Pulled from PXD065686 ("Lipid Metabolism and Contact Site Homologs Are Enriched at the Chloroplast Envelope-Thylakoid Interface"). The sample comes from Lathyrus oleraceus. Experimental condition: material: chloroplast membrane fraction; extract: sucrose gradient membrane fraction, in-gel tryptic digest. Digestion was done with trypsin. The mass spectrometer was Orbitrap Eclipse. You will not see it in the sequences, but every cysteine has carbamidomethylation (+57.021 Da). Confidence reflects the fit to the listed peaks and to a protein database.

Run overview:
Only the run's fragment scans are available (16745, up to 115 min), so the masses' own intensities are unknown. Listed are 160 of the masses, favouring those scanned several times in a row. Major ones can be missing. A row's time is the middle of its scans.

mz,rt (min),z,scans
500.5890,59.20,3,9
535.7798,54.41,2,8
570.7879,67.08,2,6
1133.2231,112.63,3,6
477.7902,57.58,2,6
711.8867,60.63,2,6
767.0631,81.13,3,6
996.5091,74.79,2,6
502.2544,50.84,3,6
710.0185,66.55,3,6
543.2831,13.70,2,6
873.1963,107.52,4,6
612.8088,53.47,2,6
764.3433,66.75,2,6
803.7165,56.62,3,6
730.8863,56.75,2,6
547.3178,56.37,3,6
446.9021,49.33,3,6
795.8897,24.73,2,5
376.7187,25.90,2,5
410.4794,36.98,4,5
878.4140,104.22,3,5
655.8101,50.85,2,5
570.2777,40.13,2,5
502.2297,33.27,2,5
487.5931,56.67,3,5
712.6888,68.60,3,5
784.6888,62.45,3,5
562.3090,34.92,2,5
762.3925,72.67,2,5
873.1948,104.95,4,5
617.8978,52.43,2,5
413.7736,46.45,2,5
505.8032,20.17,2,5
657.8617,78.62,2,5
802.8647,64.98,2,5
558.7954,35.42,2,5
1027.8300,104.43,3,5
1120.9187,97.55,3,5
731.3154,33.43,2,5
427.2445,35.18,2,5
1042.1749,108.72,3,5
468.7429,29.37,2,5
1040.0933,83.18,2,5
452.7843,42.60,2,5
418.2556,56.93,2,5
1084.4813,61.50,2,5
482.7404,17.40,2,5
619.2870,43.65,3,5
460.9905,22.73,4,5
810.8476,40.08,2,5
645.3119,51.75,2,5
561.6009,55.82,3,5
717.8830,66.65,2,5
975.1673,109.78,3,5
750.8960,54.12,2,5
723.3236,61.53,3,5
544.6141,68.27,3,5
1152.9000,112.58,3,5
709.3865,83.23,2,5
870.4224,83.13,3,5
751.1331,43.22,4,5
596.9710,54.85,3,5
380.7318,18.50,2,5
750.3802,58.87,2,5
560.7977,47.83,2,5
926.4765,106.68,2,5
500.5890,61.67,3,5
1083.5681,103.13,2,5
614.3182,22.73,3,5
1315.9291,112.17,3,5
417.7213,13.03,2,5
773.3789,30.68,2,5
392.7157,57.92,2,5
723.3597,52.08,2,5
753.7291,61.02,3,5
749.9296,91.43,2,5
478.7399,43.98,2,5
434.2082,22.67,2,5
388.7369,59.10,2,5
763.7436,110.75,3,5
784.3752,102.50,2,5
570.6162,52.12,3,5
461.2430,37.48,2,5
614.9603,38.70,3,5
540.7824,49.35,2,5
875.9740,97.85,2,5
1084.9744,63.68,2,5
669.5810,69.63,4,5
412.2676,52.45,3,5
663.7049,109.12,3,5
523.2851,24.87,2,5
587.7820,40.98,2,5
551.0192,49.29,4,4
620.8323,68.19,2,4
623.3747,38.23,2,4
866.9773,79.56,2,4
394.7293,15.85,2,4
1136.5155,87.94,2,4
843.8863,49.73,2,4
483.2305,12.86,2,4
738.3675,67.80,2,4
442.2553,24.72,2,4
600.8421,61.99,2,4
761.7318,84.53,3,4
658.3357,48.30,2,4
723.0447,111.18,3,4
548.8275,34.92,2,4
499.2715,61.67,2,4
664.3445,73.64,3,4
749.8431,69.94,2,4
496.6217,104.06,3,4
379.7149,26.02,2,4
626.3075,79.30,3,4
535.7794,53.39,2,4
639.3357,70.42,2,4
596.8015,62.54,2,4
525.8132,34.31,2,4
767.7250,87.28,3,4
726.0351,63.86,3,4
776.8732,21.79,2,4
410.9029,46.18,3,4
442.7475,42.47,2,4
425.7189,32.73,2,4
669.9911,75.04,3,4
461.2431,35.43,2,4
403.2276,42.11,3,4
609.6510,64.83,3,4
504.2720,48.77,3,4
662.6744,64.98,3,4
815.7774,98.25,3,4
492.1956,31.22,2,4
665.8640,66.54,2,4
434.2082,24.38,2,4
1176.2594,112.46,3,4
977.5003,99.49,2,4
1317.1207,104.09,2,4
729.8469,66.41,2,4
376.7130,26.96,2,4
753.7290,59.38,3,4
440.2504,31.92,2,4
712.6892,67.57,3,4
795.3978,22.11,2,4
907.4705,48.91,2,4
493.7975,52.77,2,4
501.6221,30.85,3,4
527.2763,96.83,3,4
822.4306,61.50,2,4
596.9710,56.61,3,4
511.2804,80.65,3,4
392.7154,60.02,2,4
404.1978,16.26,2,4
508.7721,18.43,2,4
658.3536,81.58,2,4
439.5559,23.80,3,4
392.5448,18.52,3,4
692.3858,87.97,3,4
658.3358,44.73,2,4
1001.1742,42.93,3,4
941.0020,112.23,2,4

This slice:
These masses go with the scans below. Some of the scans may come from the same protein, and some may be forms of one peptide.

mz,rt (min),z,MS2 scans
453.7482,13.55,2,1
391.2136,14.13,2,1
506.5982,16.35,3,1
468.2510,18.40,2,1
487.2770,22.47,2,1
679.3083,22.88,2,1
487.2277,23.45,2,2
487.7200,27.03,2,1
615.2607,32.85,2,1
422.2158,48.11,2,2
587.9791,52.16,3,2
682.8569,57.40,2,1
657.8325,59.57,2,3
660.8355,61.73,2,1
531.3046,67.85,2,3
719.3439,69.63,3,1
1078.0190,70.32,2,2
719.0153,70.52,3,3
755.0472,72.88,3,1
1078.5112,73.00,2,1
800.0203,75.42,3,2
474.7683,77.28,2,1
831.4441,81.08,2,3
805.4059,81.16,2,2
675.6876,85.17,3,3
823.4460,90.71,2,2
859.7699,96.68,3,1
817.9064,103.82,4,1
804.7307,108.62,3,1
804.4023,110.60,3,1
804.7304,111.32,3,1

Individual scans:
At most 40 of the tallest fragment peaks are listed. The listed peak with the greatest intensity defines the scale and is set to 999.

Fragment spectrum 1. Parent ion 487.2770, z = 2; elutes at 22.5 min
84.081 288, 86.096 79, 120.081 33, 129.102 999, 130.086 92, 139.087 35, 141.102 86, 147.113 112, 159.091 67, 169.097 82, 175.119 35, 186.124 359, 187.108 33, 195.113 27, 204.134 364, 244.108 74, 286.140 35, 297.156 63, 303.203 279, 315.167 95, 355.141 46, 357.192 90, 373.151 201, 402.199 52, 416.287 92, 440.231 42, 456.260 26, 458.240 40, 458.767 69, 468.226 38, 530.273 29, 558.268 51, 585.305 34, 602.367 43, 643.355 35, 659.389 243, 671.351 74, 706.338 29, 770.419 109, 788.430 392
Peak identities:
y1: 147.113
y2: 204.134
y3: 303.203
y4: 416.287
y5: 602.367
y6: 659.389
y7: 788.430
y8++: 458.767
b2: 186.124
b3: 315.167
b5: 558.268
b6: 671.351
b7: 770.419
y1-H2O: 129.102
y1-NH3: 130.086
y2-NH3: 187.108
b2-NH3: 169.097
b3-H2O: 297.156
a5: 530.273
a6: 643.355
int(GW): 244.108
int(EGW-H2O): 355.141
int(GWI): 357.192
int(EGW): 373.151
int(GWIV): 456.260
immonium K-NH3: 84.081
immonium L/I: 86.096
immonium W: 159.091
Hits: {"GKEGWIVGK": "99%"}
Source protein: Photosynthesis system II assembly factor Ycf48/Hcf136-like domain-containing protein (KIW84_074030, A0A9D4ZY36)

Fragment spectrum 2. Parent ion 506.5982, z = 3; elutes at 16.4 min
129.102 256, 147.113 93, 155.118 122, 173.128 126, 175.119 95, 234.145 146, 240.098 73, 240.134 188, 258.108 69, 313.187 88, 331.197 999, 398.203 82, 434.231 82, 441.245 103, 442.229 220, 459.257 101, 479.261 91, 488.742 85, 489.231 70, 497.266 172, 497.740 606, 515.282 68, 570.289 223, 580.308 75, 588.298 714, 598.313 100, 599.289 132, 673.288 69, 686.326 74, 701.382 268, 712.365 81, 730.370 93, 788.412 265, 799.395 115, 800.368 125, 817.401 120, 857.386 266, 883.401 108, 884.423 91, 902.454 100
Peak identities:
y1: 147.113
y2: 234.145
y3: 331.197
y4: 459.257
y5: 588.298
y6: 701.382
y7: 788.412
y8: 902.454
b5: 515.282
b7: 730.370
b8: 817.401
y1-H2O: 129.102
y3-H2O: 313.187
y4-H2O: 441.245
y4-NH3: 442.229
y5-H2O: 570.289
b2-H2O: 240.134
b4-H2O: 398.203
b5-H2O: 497.266
b6-H2O: 598.313
b7-H2O: 712.365
b8-H2O: 799.395
int(EQ-H2O): 240.098
int(EQ): 258.108
Hits: {"EKGTVTNSIEQPSK": "99%"}
Source protein: Transmembrane protein (KIW84_042992, A0A9D4XG29)

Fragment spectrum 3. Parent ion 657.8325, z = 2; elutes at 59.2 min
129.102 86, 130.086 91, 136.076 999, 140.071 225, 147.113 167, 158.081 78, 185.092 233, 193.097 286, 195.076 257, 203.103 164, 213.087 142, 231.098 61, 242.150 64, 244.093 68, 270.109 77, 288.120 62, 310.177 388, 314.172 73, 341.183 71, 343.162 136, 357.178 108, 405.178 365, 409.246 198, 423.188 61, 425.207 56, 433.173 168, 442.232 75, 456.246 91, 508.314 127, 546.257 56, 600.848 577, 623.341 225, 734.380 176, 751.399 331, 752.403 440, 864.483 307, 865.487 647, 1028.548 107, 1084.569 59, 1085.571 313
Peak identities:
y1: 147.113
y2: 310.177
y3: 409.246
y4: 508.314
y5: 623.341
y6: 751.399
y7: 864.483
y9: 1084.569
b2: 231.098
b3: 288.120
y1-H2O: 129.102
y1-NH3: 130.086
y6-NH3: 734.380
b2-H2O: 213.087
b3-H2O: 270.109
b4-H2O: 433.173
b5-H2O: 546.257
a2: 203.103
int(LQ): 242.150
int(QD): 244.093
int(DVV): 314.172
int(QDV): 343.162
int(LQD): 357.178
int(QDVV): 442.232
int(LQDV): 456.246
immonium Y: 136.076
Hits: {"ETGYLQDVVYK": "99%"}
Source protein: Maintenance of Photosystem II under High light 2 C-terminal domain-containing protein (KIW84_041312, A0A9D4X9L1)

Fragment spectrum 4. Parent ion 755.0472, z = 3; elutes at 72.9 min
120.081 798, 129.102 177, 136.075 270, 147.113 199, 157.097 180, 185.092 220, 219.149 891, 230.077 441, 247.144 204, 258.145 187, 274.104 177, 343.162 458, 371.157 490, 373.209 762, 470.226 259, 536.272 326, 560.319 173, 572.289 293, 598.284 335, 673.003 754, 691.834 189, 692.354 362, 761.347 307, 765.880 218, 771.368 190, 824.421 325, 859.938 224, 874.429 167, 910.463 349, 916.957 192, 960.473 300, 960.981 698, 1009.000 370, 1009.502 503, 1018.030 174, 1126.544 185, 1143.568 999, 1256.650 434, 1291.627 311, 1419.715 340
Peak identities:
y1: 147.113
y4: 560.319
y12: 1291.627
y16++: 824.421
y17++: 859.938
y18++: 910.463
y19++: 960.981
b2: 230.077
b3: 343.162
y1-H2O: 129.102
y2-NH3: 258.145
b6-H2O: 598.284
Hits: {"NDLTTAGSVLGSGKDATDWVQK": "90%"}
Source protein: Maintenance of Photosystem II under High light 2 C-terminal domain-containing protein (KIW84_041312, A0A9D4X9L1)

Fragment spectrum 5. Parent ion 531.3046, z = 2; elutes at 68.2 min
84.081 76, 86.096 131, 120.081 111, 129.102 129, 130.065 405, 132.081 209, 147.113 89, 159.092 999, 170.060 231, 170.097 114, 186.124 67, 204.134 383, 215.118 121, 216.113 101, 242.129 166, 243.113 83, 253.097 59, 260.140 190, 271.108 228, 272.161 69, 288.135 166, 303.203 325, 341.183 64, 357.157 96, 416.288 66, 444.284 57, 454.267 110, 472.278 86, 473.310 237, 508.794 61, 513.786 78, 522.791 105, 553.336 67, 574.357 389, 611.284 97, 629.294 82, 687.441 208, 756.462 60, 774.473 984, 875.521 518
Peak identities:
y1: 147.113
y2: 204.134
y3: 303.203
y4: 416.288
y5: 473.310
y6: 574.357
y7: 687.441
y8: 774.473
y9: 875.521
b2: 288.135
y1-H2O: 129.102
y2-H2O: 186.124
y8-H2O: 756.462
b3-H2O: 357.157
a2: 260.140
prec-NH3++: 522.791
int(LTG): 272.161
immonium K-NH3: 84.081
immonium L/I: 86.096
immonium W: 159.092
Hits: {"WTSLTGLVGK": "99%"}
Source protein: Maintenance of Photosystem II under High light 2 C-terminal domain-containing protein (KIW84_041312, A0A9D4X9L1)

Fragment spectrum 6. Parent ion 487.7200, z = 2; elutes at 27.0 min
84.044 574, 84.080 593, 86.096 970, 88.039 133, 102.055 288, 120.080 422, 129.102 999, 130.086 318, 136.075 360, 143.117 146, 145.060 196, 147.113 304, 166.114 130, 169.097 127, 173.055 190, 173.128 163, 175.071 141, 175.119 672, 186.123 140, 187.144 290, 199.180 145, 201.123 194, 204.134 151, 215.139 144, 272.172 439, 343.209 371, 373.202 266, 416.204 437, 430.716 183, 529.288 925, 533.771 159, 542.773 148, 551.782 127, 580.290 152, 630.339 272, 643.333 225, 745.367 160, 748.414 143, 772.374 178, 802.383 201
Peak identities:
y1: 175.119
y2: 272.172
y3: 343.209
y4: 529.288
y5: 630.339
y6: 745.367
y7: 802.383
b2: 173.055
a1: 88.039
a2: 145.060
Hits: {"DGGN(deam)TWAPR": "99%"}
Source protein: Photosynthesis system II assembly factor Ycf48/Hcf136-like domain-containing protein (KIW84_074030, A0A9D4ZY36)

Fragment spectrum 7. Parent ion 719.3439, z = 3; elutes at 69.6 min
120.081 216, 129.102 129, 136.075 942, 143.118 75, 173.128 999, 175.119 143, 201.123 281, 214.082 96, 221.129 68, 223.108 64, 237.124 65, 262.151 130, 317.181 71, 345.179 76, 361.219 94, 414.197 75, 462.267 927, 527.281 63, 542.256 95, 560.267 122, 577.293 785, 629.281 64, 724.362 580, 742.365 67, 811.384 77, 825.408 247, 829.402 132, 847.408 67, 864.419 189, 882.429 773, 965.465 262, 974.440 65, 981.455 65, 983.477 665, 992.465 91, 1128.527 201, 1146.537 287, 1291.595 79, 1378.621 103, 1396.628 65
Peak identities:
y1: 175.119
y2: 262.151
y3: 361.219
y4: 462.267
y5: 577.293
y6: 724.362
y7: 825.408
y8: 882.429
y9: 983.477
y10: 1146.537
y12: 1396.628
b2: 201.123
b10: 847.408
y5-NH3: 560.267
y8-H2O: 864.419
y9-H2O: 965.465
y10-H2O: 1128.527
y11-H2O: 1291.595
y12-H2O: 1378.621
b5-H2O: 414.197
b6-H2O: 527.281
b10-H2O: 829.402
b11-H2O: 992.465
a2: 173.128
int(SSGI): 345.179
immonium F: 120.081
immonium Y: 136.075
Hits: {"TVSSGISGASYYTGTFN(deam)TVSR": "99%"}
Source protein: Photosynthesis system II assembly factor Ycf48/Hcf136-like domain-containing protein (KIW84_074030, A0A9D4ZY36)

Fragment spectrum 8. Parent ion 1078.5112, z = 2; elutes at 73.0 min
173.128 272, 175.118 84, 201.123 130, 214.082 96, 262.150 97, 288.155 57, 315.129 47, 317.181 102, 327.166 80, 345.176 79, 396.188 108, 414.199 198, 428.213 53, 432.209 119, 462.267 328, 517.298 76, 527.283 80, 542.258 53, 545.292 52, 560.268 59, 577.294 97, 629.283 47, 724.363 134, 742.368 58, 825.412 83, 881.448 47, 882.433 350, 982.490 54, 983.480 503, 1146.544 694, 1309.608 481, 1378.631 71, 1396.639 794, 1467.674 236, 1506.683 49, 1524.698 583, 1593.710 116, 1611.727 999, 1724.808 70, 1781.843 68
The same neutral mass as scan 7, at another charge, but 3 min later. Shared peaks include scan 7's y4, y5, y6, y7, y8, y9, y10 and y12.
Peak identities:
y1: 175.118
y2: 262.150
y4: 462.267
y5: 577.294
y6: 724.363
y7: 825.412
y8: 882.433
y9: 983.480
y10: 1146.544
y11: 1309.608
y12: 1396.639
y13: 1467.674
y14: 1524.698
y15: 1611.727
y16: 1724.808
y17: 1781.843
b2: 201.123
b3: 288.155
b5: 432.209
b6: 545.292
y5-NH3: 560.268
y12-H2O: 1378.631
y14-H2O: 1506.683
y15-H2O: 1593.710
b5-H2O: 414.199
b6-H2O: 527.283
b9-H2O: 742.368
a2: 173.128
a6: 517.298
int(SSGI): 345.176
Hits: {"TVSSGISGASYYTGTFN(deam)TVSR": "99%"}
Source protein: Photosynthesis system II assembly factor Ycf48/Hcf136-like domain-containing protein (KIW84_074030, A0A9D4ZY36)

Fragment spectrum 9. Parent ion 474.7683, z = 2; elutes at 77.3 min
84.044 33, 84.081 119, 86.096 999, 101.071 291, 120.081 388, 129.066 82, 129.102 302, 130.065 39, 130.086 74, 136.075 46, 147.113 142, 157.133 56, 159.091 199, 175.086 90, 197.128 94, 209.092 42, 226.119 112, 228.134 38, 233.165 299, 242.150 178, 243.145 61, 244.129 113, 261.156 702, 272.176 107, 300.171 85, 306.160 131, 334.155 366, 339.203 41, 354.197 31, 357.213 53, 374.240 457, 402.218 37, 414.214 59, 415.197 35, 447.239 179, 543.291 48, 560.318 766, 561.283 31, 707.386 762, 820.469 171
Peak identities:
y1: 147.113
y2: 261.156
y3: 374.240
y4: 560.318
y5: 707.386
y5++: 354.197
y6: 820.469
b2: 129.066
b3: 242.150
y1-H2O: 129.102
y1-NH3: 130.086
y2-H2O: 243.145
y2-NH3: 244.129
y3-NH3: 357.213
y4-NH3: 543.291
a2: 101.071
int(LN): 228.134
int(WL-CO): 272.176
int(WL): 300.171
int(FW-CO): 306.160
int(FW): 334.155
int(WLN): 414.214
int(LFW): 447.239
int(FWLN): 561.283
immonium K-NH3: 84.081
immonium L/I: 86.096
immonium F: 120.081
immonium W: 159.091
Hits: {"GALFWLNK": "99%"}
Source protein: Transmembrane protein (KIW84_042992, A0A9D4XG29)

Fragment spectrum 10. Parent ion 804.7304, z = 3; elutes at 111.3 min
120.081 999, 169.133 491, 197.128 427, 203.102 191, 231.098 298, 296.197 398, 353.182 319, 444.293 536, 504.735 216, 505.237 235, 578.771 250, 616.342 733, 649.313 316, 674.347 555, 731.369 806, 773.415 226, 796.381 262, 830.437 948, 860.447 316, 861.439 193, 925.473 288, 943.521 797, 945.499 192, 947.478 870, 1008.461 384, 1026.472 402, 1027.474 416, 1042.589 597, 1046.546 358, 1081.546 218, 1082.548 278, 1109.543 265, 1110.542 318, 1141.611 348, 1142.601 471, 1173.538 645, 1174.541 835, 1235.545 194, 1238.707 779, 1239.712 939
Peak identities:
y6: 674.347
y7: 773.415
y8: 860.447
y9: 947.478
y10: 1046.546
b2: 231.098
y11-H2O: 1141.611
y11-NH3: 1142.601
y21-H2O++: 1082.548
b12-H2O: 1235.545
a2: 203.102
immonium F: 120.081
Hits: {"TEVDTFN(deam)SSLASLVSSVAQNDVK": "75%"}
Source protein: Maintenance of Photosystem II under High light 2 C-terminal domain-containing protein (KIW84_041312, A0A9D4X9L1), if the peptide is right

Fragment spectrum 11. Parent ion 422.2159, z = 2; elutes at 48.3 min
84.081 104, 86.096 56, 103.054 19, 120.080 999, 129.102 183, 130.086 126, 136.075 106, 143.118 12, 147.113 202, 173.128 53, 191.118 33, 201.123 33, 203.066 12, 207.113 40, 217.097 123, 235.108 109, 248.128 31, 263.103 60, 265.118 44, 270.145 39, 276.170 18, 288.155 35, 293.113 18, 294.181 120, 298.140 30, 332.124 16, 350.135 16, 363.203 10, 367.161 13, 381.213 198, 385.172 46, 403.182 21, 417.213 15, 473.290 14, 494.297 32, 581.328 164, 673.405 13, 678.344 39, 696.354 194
Peak identities:
y1: 147.113
y2: 294.181
y3: 381.213
y4: 494.297
y5: 581.328
y6: 696.354
b2: 263.103
b3: 350.135
y1-H2O: 129.102
y1-NH3: 130.086
y2-H2O: 276.170
y3-H2O: 363.203
y6-H2O: 678.344
b3-H2O: 332.124
a2: 235.108
int(SI-CO): 173.128
int(SI): 201.123
int(N(deam)S): 203.066
int(SIS-H2O): 270.145
int(SIS): 288.155
int(N(deam)SIS): 403.182
immonium K-NH3: 84.081
immonium L/I: 86.096
immonium F: 120.080
Hits: {"FN(deam)SISFK": "99%"}
Source protein: Photosynthesis system II assembly factor Ycf48/Hcf136-like domain-containing protein (KIW84_074030, A0A9D4ZY36)

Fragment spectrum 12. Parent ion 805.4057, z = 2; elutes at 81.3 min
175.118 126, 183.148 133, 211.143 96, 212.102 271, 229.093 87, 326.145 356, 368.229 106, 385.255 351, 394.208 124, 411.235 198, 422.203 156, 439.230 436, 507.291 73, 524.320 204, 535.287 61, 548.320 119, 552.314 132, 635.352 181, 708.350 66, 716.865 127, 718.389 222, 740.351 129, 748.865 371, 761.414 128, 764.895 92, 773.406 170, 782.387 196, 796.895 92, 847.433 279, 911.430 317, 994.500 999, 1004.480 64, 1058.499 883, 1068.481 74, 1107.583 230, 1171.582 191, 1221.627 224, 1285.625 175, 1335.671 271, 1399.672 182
Peak identities:
y1: 175.118
y3: 385.255
y4: 548.320
y5: 635.352
y6: 782.387
y7: 911.430
y8: 1058.499
y9: 1171.582
y10: 1285.625
y11: 1399.672
y12++: 748.865
b2: 211.143
b4: 439.230
b5: 552.314
y3-NH3: 368.229
y6-CH4SO: 718.389
y7-CH4SO: 847.433
y8-CH4SO: 994.500
y9-CH4SO: 1107.583
y10-CH4SO: 1221.627
y11-CH4SO: 1335.671
y12-CH4SO++: 716.865
y12-NH3++: 740.351
b4-NH3: 422.203
b5-NH3: 535.287
a2: 183.148
a4: 411.235
a5: 524.320
prec-CH4SO++: 773.406
prec-NH3++: 796.895
int(PN): 212.102
int(NN): 229.093
int(PNN): 326.145
Hits: {"LPNNIFEM(ox)SYPLR": "99%"}
Source protein: Protein RETICULATA-RELATED 1, chloroplastic (KIW84_056920, A0A9D5ALS9)

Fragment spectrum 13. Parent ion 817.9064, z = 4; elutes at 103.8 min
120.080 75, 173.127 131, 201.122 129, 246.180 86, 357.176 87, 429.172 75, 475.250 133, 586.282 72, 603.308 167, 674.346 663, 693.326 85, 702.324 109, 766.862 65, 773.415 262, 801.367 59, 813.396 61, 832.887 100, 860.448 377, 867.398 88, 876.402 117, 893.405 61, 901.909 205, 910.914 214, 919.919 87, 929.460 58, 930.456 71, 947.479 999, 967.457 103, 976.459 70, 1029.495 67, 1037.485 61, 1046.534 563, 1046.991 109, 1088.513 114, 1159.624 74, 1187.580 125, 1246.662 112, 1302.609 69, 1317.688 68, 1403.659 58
Peak identities:
y2: 246.180
y4: 475.250
y5: 603.308
y6: 674.346
y7: 773.415
y8: 860.448
y9: 947.479
y10: 1046.534
y11: 1159.624
y12: 1246.662
y13: 1317.688
b2: 201.122
b10: 1088.513
b11: 1187.580
b12: 1302.609
b13: 1403.659
b13++: 702.324
b15++: 832.887
b16++: 876.402
b17++: 919.919
b18++: 976.459
y5-NH3: 586.282
y9-H2O: 929.460
y9-NH3: 930.456
b4-H2O: 357.176
b13-H2O++: 693.326
b14-H2O++: 766.862
b16-H2O++: 867.398
b17-H2O++: 910.914
b18-H2O++: 967.457
b20-NH3++: 1046.991
a2: 173.127
prec-H2O++++: 813.396
int(AQND): 429.172
immonium F: 120.080
Hits: {"LSSSPEEKTEVDTFNSSLASLVSSVAQNDVK": "99%"}
Source protein: Maintenance of Photosystem II under High light 2 C-terminal domain-containing protein (KIW84_041312, A0A9D4X9L1)

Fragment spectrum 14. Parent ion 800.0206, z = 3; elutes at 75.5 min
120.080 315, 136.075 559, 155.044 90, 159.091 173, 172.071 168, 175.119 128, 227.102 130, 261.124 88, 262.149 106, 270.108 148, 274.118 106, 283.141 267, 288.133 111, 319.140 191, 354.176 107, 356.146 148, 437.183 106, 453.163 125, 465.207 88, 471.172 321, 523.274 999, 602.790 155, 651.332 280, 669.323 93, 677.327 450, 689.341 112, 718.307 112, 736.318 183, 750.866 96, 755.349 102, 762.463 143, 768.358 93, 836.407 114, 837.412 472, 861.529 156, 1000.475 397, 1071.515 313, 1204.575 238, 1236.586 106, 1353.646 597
Peak identities:
y1: 175.119
y4: 523.274
y5: 651.332
y6: 837.412
y7: 1000.475
y8: 1071.515
y11: 1353.646
y11++: 677.327
b2: 172.071
b3: 319.140
b2-NH3: 155.044
int(EP): 227.102
int(PGQ): 283.141
int(TW): 288.133
int(PGQA): 354.176
immonium F: 120.080
immonium Y: 136.075
immonium W: 159.091
Hits: {"GNFYM(ox)TWEPGQAYWQPHNR": "99%"}
Source protein: Photosynthesis system II assembly factor Ycf48/Hcf136-like domain-containing protein (KIW84_074030, A0A9D4ZY36)

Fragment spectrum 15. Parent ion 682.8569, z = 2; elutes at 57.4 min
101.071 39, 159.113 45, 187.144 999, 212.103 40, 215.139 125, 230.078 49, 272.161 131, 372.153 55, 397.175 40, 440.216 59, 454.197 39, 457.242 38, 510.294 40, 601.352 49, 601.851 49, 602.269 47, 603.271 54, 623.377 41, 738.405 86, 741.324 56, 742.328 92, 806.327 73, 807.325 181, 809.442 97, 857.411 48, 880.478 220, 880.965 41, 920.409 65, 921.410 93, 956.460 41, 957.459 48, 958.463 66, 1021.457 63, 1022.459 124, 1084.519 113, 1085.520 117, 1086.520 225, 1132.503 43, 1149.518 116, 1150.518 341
Peak identities:
y4: 510.294
y5: 623.377
y6: 738.405
y7: 809.442
y8: 880.478
b4: 372.153
Hits: {"AADNIAAN(deam)LYTVK": "90%"}
Source protein: Photosynthesis system II assembly factor Ycf48/Hcf136-like domain-containing protein (KIW84_074030, A0A9D4ZY36)

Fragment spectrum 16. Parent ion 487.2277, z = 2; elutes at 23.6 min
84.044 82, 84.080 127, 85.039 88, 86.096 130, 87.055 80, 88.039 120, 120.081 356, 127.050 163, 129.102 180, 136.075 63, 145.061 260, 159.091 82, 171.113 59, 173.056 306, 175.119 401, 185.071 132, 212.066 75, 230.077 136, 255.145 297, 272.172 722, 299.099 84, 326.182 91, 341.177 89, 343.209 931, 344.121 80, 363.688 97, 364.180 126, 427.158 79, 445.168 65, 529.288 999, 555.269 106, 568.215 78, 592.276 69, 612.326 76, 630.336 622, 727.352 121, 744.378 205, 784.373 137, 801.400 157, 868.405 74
Against scan 6, this peptide measures about 0.98 Da lighter. Shared peaks include scan 6's b2, y1, y2, y3, y4 and y5. Moved by the same mass: scan 6's y6 to 744.378, y7 to 801.400.
Peak identities:
y1: 175.119
y2: 272.172
y3: 343.209
y4: 529.288
y5: 630.336
y6: 744.378
y7: 801.400
b2: 173.056
b3: 230.077
b4: 344.121
b5: 445.168
y2-NH3: 255.145
y3-NH3: 326.182
y5-H2O: 612.326
y6-NH3: 727.352
y6-H2O++: 363.688
y6-NH3++: 364.180
y7-NH3: 784.373
b3-H2O: 212.066
b5-H2O: 427.158
a1: 88.039
a2: 145.061
immonium N: 87.055
immonium W: 159.091
Hits: {"DGGNTWAPR": "99%"}
Source protein: Photosynthesis system II assembly factor Ycf48/Hcf136-like domain-containing protein (KIW84_074030, A0A9D4ZY36)

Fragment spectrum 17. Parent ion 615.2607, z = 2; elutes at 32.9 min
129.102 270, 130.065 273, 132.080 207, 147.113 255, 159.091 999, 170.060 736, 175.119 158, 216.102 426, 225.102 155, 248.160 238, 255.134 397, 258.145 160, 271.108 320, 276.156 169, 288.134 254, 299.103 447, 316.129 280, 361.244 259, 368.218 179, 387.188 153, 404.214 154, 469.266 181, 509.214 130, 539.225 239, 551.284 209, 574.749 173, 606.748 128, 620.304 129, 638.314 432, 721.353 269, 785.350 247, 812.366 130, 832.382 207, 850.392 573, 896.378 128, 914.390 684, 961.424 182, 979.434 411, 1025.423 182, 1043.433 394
Peak identities:
y1: 147.113
y2: 276.156
y3: 404.214
y4: 551.284
y5: 638.314
y6: 785.350
y7: 914.390
y8: 1043.433
b2: 316.129
y1-H2O: 129.102
y2-H2O: 258.145
y3-NH3: 387.188
y5-H2O: 620.304
y6-CH4SO: 721.353
y7-CH4SO: 850.392
y7-H2O: 896.378
y8-CH4SO: 979.434
y8-H2O: 1025.423
a2: 288.134
prec-NH3++: 606.748
immonium W: 159.091
Hits: {"WEEM(ox)SFQEK": "99%"}
Source protein: Transmembrane protein (KIW84_042992, A0A9D4XG29)

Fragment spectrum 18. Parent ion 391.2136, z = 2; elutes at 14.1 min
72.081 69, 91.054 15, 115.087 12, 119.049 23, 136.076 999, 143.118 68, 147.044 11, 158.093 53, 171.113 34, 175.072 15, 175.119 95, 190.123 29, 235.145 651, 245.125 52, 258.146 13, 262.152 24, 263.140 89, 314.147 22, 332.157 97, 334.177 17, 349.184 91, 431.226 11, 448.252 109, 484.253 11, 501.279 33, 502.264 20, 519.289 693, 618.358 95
Peak identities:
y1: 175.119
y2: 262.152
y3: 349.184
y4: 448.252
y5: 519.289
y6: 618.358
b2: 263.140
b3: 334.177
y1-NH3: 158.093
y3-NH3: 332.157
y4-NH3: 431.226
y5-H2O: 501.279
b5-H2O: 502.264
a2: 235.145
int(VA-CO): 143.118
int(VA): 171.113
int(SS): 175.072
int(AVS): 258.146
immonium V: 72.081
immonium Y: 136.076
Hits: {"YVAVSSR": "99%"}
Source protein: Photosynthesis system II assembly factor Ycf48/Hcf136-like domain-containing protein (KIW84_074030, A0A9D4ZY36)

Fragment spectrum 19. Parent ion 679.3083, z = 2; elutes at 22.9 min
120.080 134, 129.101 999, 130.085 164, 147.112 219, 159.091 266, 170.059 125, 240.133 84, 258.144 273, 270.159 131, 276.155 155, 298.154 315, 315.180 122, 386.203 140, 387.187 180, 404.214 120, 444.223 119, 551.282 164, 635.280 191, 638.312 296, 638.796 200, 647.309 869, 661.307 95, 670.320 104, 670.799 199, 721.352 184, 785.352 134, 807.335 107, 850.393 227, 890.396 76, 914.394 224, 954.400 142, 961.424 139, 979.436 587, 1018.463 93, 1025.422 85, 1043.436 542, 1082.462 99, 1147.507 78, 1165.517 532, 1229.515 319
Against scan 17, this peptide measures about 128.10 Da heavier. Recurring here: that scan's y1, y2, y3, y4, y5, y6, y7 and y8. Moved by the same mass: that scan's b2 to 444.223 (b3 here).
Peak identities:
y1: 147.112
y2: 276.155
y3: 404.214
y4: 551.282
y5: 638.312
y6: 785.352
y7: 914.394
y8: 1043.436
y9: 1229.515
b2: 315.180
b3: 444.223
b6: 807.335
b7: 954.400
b8: 1082.462
y1-H2O: 129.101
y1-NH3: 130.085
y2-H2O: 258.144
y3-H2O: 386.203
y3-NH3: 387.187
y6-CH4SO: 721.352
y7-CH4SO: 850.393
y8-CH4SO: 979.436
y8-H2O: 1025.422
y9-CH4SO: 1165.517
b2-NH3: 298.154
b8-CH4SO: 1018.463
b9-CH4SO: 1147.507
prec-CH4SO++: 647.309
prec-NH3++: 670.799
immonium F: 120.080
immonium W: 159.091
Hits: {"KWEEM(ox)SFQEK": "99%"}
Source protein: Transmembrane protein (KIW84_042992, A0A9D4XG29)

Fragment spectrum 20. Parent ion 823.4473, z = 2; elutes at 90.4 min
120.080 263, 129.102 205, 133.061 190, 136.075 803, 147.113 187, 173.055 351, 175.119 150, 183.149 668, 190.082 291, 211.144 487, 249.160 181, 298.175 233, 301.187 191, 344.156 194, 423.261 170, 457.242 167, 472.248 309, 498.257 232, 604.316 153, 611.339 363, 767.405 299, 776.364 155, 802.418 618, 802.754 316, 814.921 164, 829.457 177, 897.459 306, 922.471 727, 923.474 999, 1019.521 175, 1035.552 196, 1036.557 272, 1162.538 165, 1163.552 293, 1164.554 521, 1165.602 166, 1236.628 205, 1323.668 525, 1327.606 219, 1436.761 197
Peak identities:
y1: 147.113
y3: 423.261
y8: 922.471
y9: 1035.552
b2: 211.144
b6: 611.339
y1-H2O: 129.102
a2: 183.149
int(PLS): 298.175
int(PLSAE): 498.257
immonium Y: 136.075
Hits: {"IPLSAELPGDMVYIK": "90%"}
Source protein: Photosynthesis system II assembly factor Ycf48/Hcf136-like domain-containing protein (KIW84_074030, A0A9D4ZY36)

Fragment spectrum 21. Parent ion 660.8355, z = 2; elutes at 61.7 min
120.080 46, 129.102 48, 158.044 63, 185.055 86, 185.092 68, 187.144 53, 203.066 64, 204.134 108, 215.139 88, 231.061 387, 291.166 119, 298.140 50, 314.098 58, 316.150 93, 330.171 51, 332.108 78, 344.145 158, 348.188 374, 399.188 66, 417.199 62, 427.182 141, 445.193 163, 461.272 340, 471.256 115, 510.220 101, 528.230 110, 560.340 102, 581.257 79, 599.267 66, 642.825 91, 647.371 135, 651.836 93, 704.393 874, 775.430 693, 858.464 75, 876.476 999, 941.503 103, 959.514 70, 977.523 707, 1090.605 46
Peak identities:
y2: 204.134
y3: 291.166
y4: 348.188
y5: 461.272
y6: 560.340
y7: 647.371
y8: 704.393
y9: 775.430
y10: 876.476
y11: 977.523
y12: 1090.605
b2: 231.061
b3: 344.145
b4: 445.193
y1-H2O: 129.102
y10-H2O: 858.464
y11-H2O: 959.514
b4-H2O: 427.182
b5-H2O: 528.230
b6-H2O: 599.267
a2: 203.066
a3: 316.150
a4: 417.199
prec-H2O++: 651.836
int(LT-CO): 187.144
int(LT): 215.139
Hits: {"N(deam)DLTTAGSVLGSGK": "98%"}
Source protein: Maintenance of Photosystem II under High light 2 C-terminal domain-containing protein (KIW84_041312, A0A9D4X9L1)

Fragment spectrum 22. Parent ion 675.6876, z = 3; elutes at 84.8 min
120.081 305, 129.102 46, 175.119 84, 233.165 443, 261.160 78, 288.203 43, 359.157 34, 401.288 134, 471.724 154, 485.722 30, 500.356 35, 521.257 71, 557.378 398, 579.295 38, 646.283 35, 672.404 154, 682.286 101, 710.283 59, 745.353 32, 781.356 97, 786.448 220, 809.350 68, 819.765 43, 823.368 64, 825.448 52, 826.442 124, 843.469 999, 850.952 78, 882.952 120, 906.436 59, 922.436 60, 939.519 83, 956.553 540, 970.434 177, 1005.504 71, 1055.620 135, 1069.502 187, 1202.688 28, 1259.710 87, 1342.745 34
Peak identities:
y1: 175.119
y2: 288.203
y3: 401.288
y4: 500.356
y5: 557.378
y6: 672.404
y7: 786.448
y8: 843.469
y9: 956.553
y10: 1055.620
y11: 1202.688
y12: 1259.710
y16++: 882.952
b2: 261.160
b7: 823.368
b8: 970.434
b8++: 485.722
b9: 1069.502
y8-NH3: 826.442
y9-NH3: 939.519
y13-CH4SO: 1342.745
y16-CH4SO++: 850.952
b8-CH4SO: 906.436
b9-CH4SO: 1005.504
a2: 233.165
int(DDK): 359.157
immonium F: 120.081
Hits: {"FIDDKM(ox)GFVLGNDGVLLR": "99%"}
Source protein: Photosynthesis system II assembly factor Ycf48/Hcf136-like domain-containing protein (KIW84_074030, A0A9D4ZY36)

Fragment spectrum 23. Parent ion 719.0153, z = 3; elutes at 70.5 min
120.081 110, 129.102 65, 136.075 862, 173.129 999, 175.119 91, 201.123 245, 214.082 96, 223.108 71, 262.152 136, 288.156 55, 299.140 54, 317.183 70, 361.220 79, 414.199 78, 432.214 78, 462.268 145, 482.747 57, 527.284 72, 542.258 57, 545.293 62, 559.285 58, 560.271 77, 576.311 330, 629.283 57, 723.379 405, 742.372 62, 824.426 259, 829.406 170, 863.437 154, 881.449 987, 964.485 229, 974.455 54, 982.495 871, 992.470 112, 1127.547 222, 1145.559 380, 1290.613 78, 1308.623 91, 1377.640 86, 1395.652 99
Compared with scan 8, the neutral mass is about 0.98 Da lighter. The peaks in common include that scan's b2, b3, b5, b6, y1, y2 and y4. Moved by the same mass: scan 8's y5 to 576.311, y6 to 723.379, y7 to 824.426, y8 to 881.449, y9 to 982.495.
Peak identities:
y1: 175.119
y2: 262.152
y3: 361.220
y4: 462.268
y5: 576.311
y6: 723.379
y7: 824.426
y8: 881.449
y9: 982.495
y10: 1145.559
y11: 1308.623
y12: 1395.652
b2: 201.123
b3: 288.156
b5: 432.214
b6: 545.293
y5-NH3: 559.285
y8-H2O: 863.437
y9-H2O: 964.485
y9-H2O++: 482.747
y10-H2O: 1127.547
y11-H2O: 1290.613
y12-H2O: 1377.640
b5-H2O: 414.199
b6-H2O: 527.284
b9-H2O: 742.372
b10-H2O: 829.406
b11-H2O: 992.470
a2: 173.129
immonium F: 120.081
immonium Y: 136.075
Hits: {"TVSSGISGASYYTGTFNTVSR": "99%"}
Source protein: Photosynthesis system II assembly factor Ycf48/Hcf136-like domain-containing protein (KIW84_074030, A0A9D4ZY36)

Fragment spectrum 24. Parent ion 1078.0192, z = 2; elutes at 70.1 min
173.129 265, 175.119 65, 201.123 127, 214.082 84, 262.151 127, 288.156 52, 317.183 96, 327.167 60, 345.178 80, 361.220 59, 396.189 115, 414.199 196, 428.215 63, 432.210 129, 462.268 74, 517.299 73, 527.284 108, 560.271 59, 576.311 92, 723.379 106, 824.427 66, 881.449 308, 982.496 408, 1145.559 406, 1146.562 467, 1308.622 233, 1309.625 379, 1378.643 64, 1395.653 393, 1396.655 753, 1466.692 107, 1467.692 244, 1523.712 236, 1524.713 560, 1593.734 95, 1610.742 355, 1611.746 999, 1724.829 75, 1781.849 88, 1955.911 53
The same neutral mass as scan 23, at another charge and at about the same time. Recurring here: scan 23's y5, y6, y7, y8, y9, y10, y11 and y12.
Peak identities:
y1: 175.119
y2: 262.151
y3: 361.220
y4: 462.268
y5: 576.311
y6: 723.379
y7: 824.427
y8: 881.449
y9: 982.496
y10: 1145.559
y11: 1308.622
y12: 1395.653
y13: 1466.692
y14: 1523.712
y15: 1610.742
b2: 201.123
b3: 288.156
b5: 432.210
b5-H2O: 414.199
b6-H2O: 527.284
a2: 173.129
int(SSGI): 345.178
y10 isotope: 1146.562
Hits: {"TVSSGISGASYYTGTFNTVSR": "98%"}
Source protein: Photosynthesis system II assembly factor Ycf48/Hcf136-like domain-containing protein (KIW84_074030, A0A9D4ZY36)

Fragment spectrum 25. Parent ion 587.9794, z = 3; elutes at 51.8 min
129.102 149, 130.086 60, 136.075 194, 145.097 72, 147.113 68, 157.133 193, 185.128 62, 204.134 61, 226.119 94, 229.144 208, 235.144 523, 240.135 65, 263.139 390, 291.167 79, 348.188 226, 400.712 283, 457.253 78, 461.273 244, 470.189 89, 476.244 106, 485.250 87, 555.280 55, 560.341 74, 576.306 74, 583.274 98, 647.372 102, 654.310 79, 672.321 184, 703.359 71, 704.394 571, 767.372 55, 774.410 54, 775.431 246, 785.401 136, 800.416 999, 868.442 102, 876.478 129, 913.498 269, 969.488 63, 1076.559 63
Compared with scan 21, the neutral mass is about 441.26 Da heavier. Recurring here: that scan's y3, y4, y5, y6, y7, y8, y9 and y10. Moved by the same mass: scan 21's b2 to 672.321 (b6 here), b3 to 785.401 (b7 here).
Peak identities:
y1: 147.113
y2: 204.134
y3: 291.167
y4: 348.188
y5: 461.273
y6: 560.341
y7: 647.372
y8: 704.394
y9: 775.431
y10: 876.478
b2: 185.128
b6: 672.321
b7: 785.401
y1-H2O: 129.102
y1-NH3: 130.086
b6-H2O: 654.310
b8-H2O: 868.442
b9-H2O: 969.488
b9-H2O++: 485.250
a2: 157.133
Hits: {"AIEKN(deam)DLTTAGSVLGSGK": "95%"}
Source protein: Maintenance of Photosystem II under High light 2 C-terminal domain-containing protein (KIW84_041312, A0A9D4X9L1)

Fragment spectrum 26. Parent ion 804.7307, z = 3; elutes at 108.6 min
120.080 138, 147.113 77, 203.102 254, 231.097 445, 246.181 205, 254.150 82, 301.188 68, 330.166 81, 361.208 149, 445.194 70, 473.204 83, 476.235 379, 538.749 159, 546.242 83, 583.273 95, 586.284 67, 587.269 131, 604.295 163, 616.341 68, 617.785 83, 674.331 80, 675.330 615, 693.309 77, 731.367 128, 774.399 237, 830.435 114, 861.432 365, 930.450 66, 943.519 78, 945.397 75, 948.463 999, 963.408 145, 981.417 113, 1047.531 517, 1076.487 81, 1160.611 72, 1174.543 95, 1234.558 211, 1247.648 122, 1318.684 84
Peak identities:
y1: 147.113
y2: 246.181
y3: 361.208
y4: 476.235
y5: 604.295
y6: 675.330
y7: 774.399
y8: 861.432
y9: 948.463
y10: 1047.531
y11: 1160.611
y12: 1247.648
y13: 1318.684
b2: 231.097
b3: 330.166
b4: 445.194
b5: 546.242
b6: 693.309
b9: 981.417
y5-H2O: 586.284
y5-NH3: 587.269
y9-H2O: 930.450
b9-H2O: 963.408
b10-H2O: 1076.487
b12-H2O: 1234.558
a2: 203.102
immonium F: 120.080
Hits: {"TEVDTFNSSLASLVSSVAQN(deam)DVK": "99%"}
Source protein: Maintenance of Photosystem II under High light 2 C-terminal domain-containing protein (KIW84_041312, A0A9D4X9L1)

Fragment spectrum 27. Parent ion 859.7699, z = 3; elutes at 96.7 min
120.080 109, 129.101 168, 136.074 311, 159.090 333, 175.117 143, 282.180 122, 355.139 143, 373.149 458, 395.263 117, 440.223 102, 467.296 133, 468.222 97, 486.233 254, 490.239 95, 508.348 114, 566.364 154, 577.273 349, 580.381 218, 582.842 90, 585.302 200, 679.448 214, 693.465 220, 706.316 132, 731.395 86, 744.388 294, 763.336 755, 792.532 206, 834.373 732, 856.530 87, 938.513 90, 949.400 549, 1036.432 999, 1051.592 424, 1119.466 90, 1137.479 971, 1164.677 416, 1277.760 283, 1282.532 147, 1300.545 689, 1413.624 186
Peak identities:
y1: 175.117
y3: 490.239
y4: 577.273
y5: 706.316
y6: 763.336
y7: 834.373
y8: 949.400
y9: 1036.432
y10: 1137.479
y11: 1300.545
y12: 1413.624
b3: 373.149
b4: 486.233
b5: 585.302
b9: 938.513
b10: 1051.592
b11: 1164.677
b11++: 582.842
b12: 1277.760
y10-H2O: 1119.466
y11-H2O: 1282.532
b3-H2O: 355.139
b4-H2O: 468.222
int(PAI): 282.180
int(PAIL): 395.263
int(PAILL): 508.348
immonium Y: 136.074
immonium W: 159.090
Hits: {"EGWIVGKPAILLYTSDAGESWER": "99%"}
Source protein: Photosynthesis system II assembly factor Ycf48/Hcf136-like domain-containing protein (KIW84_074030, A0A9D4ZY36)

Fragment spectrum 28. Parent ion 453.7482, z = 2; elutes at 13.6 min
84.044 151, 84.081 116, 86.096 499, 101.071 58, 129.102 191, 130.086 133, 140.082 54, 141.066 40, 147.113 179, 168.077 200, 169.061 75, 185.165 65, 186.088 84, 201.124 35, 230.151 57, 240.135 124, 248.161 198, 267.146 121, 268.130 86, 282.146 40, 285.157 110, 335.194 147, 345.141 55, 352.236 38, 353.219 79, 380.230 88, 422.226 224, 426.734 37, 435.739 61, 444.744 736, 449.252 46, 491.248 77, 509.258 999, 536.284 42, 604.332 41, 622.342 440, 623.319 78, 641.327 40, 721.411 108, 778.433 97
Peak identities:
y1: 147.113
y2: 248.161
y3: 335.194
y4: 422.226
y5: 509.258
y6: 622.342
y7: 721.411
y8: 778.433
b2: 186.088
b3: 285.157
y1-H2O: 129.102
y1-NH3: 130.086
y2-H2O: 230.151
y5-H2O: 491.248
y6-H2O: 604.332
b2-H2O: 168.077
b2-NH3: 169.061
b3-H2O: 267.146
b3-NH3: 268.130
b4-H2O: 380.230
b7-H2O: 641.327
a1: 101.071
prec-H2O++: 444.744
int(IS): 201.124
immonium Q-NH3: 84.044
immonium K-NH3: 84.081
immonium L/I: 86.096
Hits: {"QGVISSSTK": "99%"}
Source protein: Maintenance of Photosystem II under High light 2 C-terminal domain-containing protein (KIW84_041312, A0A9D4X9L1)

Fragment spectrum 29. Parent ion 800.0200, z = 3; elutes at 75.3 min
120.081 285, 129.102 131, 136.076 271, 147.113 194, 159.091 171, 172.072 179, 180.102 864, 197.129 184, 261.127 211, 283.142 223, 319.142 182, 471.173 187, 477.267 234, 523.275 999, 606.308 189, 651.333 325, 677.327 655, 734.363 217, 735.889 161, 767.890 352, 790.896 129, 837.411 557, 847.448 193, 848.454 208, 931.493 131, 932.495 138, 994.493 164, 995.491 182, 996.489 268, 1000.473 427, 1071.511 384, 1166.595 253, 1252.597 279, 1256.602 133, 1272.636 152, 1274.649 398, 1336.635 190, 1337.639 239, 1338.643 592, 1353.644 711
The same precursor as scan 14 and at about the same time. The peaks in common include that scan's b3, y4, y5, y6, y7, y8, y11 and y11++.
Peak identities:
y4: 523.275
y5: 651.333
y6: 837.411
y7: 1000.473
y8: 1071.511
y10: 1256.602
y11: 1353.644
y11++: 677.327
b2: 172.072
b3: 319.142
int(PGQ): 283.142
immonium F: 120.081
immonium Y: 136.076
immonium W: 159.091
Hits: {"GNFYM(ox)TWEPGQAYWQPHNR": "99%"}
Source protein: Photosynthesis system II assembly factor Ycf48/Hcf136-like domain-containing protein (KIW84_074030, A0A9D4ZY36)

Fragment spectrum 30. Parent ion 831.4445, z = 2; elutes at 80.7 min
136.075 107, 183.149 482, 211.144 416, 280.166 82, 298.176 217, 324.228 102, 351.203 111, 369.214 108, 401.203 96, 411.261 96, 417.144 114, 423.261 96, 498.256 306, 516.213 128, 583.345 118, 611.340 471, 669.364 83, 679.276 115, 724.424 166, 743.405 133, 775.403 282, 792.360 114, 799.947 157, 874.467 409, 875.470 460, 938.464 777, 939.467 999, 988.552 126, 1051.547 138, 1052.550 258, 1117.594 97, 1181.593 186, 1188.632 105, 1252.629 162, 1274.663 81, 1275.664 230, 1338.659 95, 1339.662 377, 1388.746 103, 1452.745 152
Compared with scan 20, this peptide measures about 15.99 Da heavier. The peaks in common include scan 20's b2, b6 and y3. Moved by the same mass: scan 20's y8 to 938.464, y9 to 1051.547.
Peak identities:
y3: 423.261
y5: 669.364
y8: 938.464
y9: 1051.547
y12: 1338.659
b2: 211.144
b3: 324.228
b4: 411.261
b6: 611.340
b7: 724.424
y8-CH4SO: 874.467
y12-CH4SO: 1274.663
a2: 183.149
a6: 583.345
int(PLS-H2O): 280.166
int(PLS): 298.176
int(PLSA): 369.214
int(LSAE): 401.203
int(PGDM(ox)): 417.144
int(PLSAE): 498.256
int(PGDM(ox)V): 516.213
int(PGDM(ox)VY): 679.276
immonium Y: 136.075
Hits: {"IPLSAELPGDM(ox)VYIK": "99%"}
Source protein: Photosynthesis system II assembly factor Ycf48/Hcf136-like domain-containing protein (KIW84_074030, A0A9D4ZY36)

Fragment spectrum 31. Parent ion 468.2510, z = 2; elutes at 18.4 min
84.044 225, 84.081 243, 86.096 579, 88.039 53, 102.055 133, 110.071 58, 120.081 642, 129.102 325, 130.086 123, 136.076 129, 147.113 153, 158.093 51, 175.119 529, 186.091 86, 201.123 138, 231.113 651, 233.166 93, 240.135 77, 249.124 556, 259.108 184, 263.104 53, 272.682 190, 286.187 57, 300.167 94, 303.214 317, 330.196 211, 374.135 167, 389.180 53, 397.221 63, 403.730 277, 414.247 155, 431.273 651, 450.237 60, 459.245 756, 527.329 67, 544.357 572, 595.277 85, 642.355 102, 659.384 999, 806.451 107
Peak identities:
y1: 175.119
y2: 303.214
y3: 431.273
y4: 544.357
y4++: 272.682
y5: 659.384
y5++: 330.196
y6: 806.451
y6++: 403.730
y1-NH3: 158.093
y2-NH3: 286.187
y3-NH3: 414.247
y4-NH3: 527.329
y5-NH3: 642.355
b2-H2O: 259.108
b3-H2O: 374.135
a1: 102.055
a2: 249.124
prec-H2O++: 459.245
int(FD): 263.104
immonium E-H2O: 84.044
immonium K-NH3: 84.081
immonium L/I: 86.096
immonium D: 88.039
immonium F: 120.081
Hits: {"EFDLQKR": "99%"}
Source protein: Protein RETICULATA-RELATED 1, chloroplastic (KIW84_056920, A0A9D5ALS9)

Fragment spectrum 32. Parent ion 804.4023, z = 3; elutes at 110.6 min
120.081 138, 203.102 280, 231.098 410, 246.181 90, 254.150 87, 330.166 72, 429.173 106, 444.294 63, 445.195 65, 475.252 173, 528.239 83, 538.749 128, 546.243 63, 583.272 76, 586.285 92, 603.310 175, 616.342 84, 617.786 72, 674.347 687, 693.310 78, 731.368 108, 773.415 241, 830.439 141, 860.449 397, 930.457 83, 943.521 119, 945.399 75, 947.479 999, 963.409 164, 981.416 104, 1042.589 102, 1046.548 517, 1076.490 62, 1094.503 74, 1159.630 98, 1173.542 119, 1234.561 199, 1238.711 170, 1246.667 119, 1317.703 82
Compared with scan 26, this peptide measures about 0.99 Da lighter. Shared peaks include that scan's b2, b3, b4, b5, b6, b9 and y2. Moved by the same mass: scan 26's y4 to 475.252, y5 to 603.310, y6 to 674.347, y7 to 773.415, y8 to 860.449.
Peak identities:
y2: 246.181
y4: 475.252
y5: 603.310
y6: 674.347
y7: 773.415
y8: 860.449
y9: 947.479
y10: 1046.548
y11: 1159.630
y12: 1246.667
y13: 1317.703
b2: 231.098
b3: 330.166
b4: 445.195
b5: 546.243
b6: 693.310
b9: 981.416
b10: 1094.503
y5-NH3: 586.285
y9-NH3: 930.457
b9-H2O: 963.409
b10-H2O: 1076.490
b12-H2O: 1234.561
a2: 203.102
int(AQND): 429.173
immonium F: 120.081
Hits: {"TEVDTFNSSLASLVSSVAQNDVK": "99%"}
Source protein: Maintenance of Photosystem II under High light 2 C-terminal domain-containing protein (KIW84_041312, A0A9D4X9L1)

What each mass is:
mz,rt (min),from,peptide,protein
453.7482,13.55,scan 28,QGVISSSTK,Maintenance of Photosystem II under High light 2 C-terminal domain-containing protein (A0A9D4X9L1)
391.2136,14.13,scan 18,YVAVSSR,Photosynthesis system II assembly factor Ycf48/Hcf136-like domain-containing protein (A0A9D4ZY36)
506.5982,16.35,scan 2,EKGTVTNSIEQPSK,Transmembrane protein (A0A9D4XG29)
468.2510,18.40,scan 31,EFDLQKR,"Protein RETICULATA-RELATED 1, chloroplastic (A0A9D5ALS9)"
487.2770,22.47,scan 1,GKEGWIVGK,Photosynthesis system II assembly factor Ycf48/Hcf136-like domain-containing protein (A0A9D4ZY36)
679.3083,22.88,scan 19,KWEEM(ox)SFQEK,Transmembrane protein (A0A9D4XG29)
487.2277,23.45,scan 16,DGGNTWAPR,Photosynthesis system II assembly factor Ycf48/Hcf136-like domain-containing protein (A0A9D4ZY36)
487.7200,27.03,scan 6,DGGN(deam)TWAPR,Photosynthesis system II assembly factor Ycf48/Hcf136-like domain-containing protein (A0A9D4ZY36)
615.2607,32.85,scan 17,WEEM(ox)SFQEK,Transmembrane protein (A0A9D4XG29)
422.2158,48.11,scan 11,FN(deam)SISFK,Photosynthesis system II assembly factor Ycf48/Hcf136-like domain-containing protein (A0A9D4ZY36)
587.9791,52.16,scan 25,AIEKN(deam)DLTTAGSVLGSGK,Maintenance of Photosystem II under High light 2 C-terminal domain-containing protein (A0A9D4X9L1)
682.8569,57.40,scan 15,AADNIAAN(deam)LYTVK,Photosynthesis system II assembly factor Ycf48/Hcf136-like domain-containing protein (A0A9D4ZY36)
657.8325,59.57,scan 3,ETGYLQDVVYK,Maintenance of Photosystem II under High light 2 C-terminal domain-containing protein (A0A9D4X9L1)
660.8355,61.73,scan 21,N(deam)DLTTAGSVLGSGK,Maintenance of Photosystem II under High light 2 C-terminal domain-containing protein (A0A9D4X9L1)
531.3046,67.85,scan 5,WTSLTGLVGK,Maintenance of Photosystem II under High light 2 C-terminal domain-containing protein (A0A9D4X9L1)
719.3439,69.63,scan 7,TVSSGISGASYYTGTFN(deam)TVSR,Photosynthesis system II assembly factor Ycf48/Hcf136-like domain-containing protein (A0A9D4ZY36)
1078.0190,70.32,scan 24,TVSSGISGASYYTGTFNTVSR,Photosynthesis system II assembly factor Ycf48/Hcf136-like domain-containing protein (A0A9D4ZY36)
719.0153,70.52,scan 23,TVSSGISGASYYTGTFNTVSR,Photosynthesis system II assembly factor Ycf48/Hcf136-like domain-containing protein (A0A9D4ZY36)
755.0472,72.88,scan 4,NDLTTAGSVLGSGKDATDWVQK,Maintenance of Photosystem II under High light 2 C-terminal domain-containing protein (A0A9D4X9L1)
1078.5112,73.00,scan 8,TVSSGISGASYYTGTFN(deam)TVSR,Photosynthesis system II assembly factor Ycf48/Hcf136-like domain-containing protein (A0A9D4ZY36)
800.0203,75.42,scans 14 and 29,GNFYM(ox)TWEPGQAYWQPHNR,Photosynthesis system II assembly factor Ycf48/Hcf136-like domain-containing protein (A0A9D4ZY36)
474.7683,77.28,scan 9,GALFWLNK,Transmembrane protein (A0A9D4XG29)
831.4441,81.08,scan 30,IPLSAELPGDM(ox)VYIK,Photosynthesis system II assembly factor Ycf48/Hcf136-like domain-containing protein (A0A9D4ZY36)
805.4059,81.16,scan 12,LPNNIFEM(ox)SYPLR,"Protein RETICULATA-RELATED 1, chloroplastic (A0A9D5ALS9)"
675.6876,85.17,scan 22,FIDDKM(ox)GFVLGNDGVLLR,Photosynthesis system II assembly factor Ycf48/Hcf136-like domain-containing protein (A0A9D4ZY36)
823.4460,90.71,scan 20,IPLSAELPGDMVYIK,Photosynthesis system II assembly factor Ycf48/Hcf136-like domain-containing protein (A0A9D4ZY36)
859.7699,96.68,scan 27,EGWIVGKPAILLYTSDAGESWER,Photosynthesis system II assembly factor Ycf48/Hcf136-like domain-containing protein (A0A9D4ZY36)
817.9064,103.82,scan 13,LSSSPEEKTEVDTFNSSLASLVSSVAQNDVK,Maintenance of Photosystem II under High light 2 C-terminal domain-containing protein (A0A9D4X9L1)
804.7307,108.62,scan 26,TEVDTFNSSLASLVSSVAQN(deam)DVK,Maintenance of Photosystem II under High light 2 C-terminal domain-containing protein (A0A9D4X9L1)
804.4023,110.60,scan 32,TEVDTFNSSLASLVSSVAQNDVK,Maintenance of Photosystem II under High light 2 C-terminal domain-containing protein (A0A9D4X9L1)
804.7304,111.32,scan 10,TEVDTFN(deam)SSLASLVSSVAQNDVK (uncertain),"Maintenance of Photosystem II under High light 2 C-terminal domain-containing protein (A0A9D4X9L1), if the peptide is right"

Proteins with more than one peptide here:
- Scans 1, 6, 7, 8, 11, 14, 15, 16, 18, 20, 22, 23, 24, 27, 29 and 30: 10 peptides of Photosynthesis system II assembly factor Ycf48/Hcf136-like domain-containing protein (KIW84_074030, A0A9D4ZY36). These scans cover residues 116-124, 138-184, 225-245, 251-276 and 361-391 of its 394 residues.
- Scans 2, 9, 17 and 19: 4 peptides of Transmembrane protein (KIW84_042992, A0A9D4XG29). These scans cover residues 97-110, 117-126 and 136-143 of its 184 residues.
- Scans 3, 4, 5, 13, 21, 25, 26, 28 and 32: 8 peptides of Maintenance of Photosystem II under High light 2 C-terminal domain-containing protein (KIW84_041312, A0A9D4X9L1). These scans cover residues 97-116, 123-148, 156-186 and 202-211 of its 215 residues. Scan 10 may belong here too.
- Scans 12 and 31: 2 peptides of Protein RETICULATA-RELATED 1, chloroplastic (KIW84_056920, A0A9D5ALS9). These scans cover residues 321-340 of its 526 residues.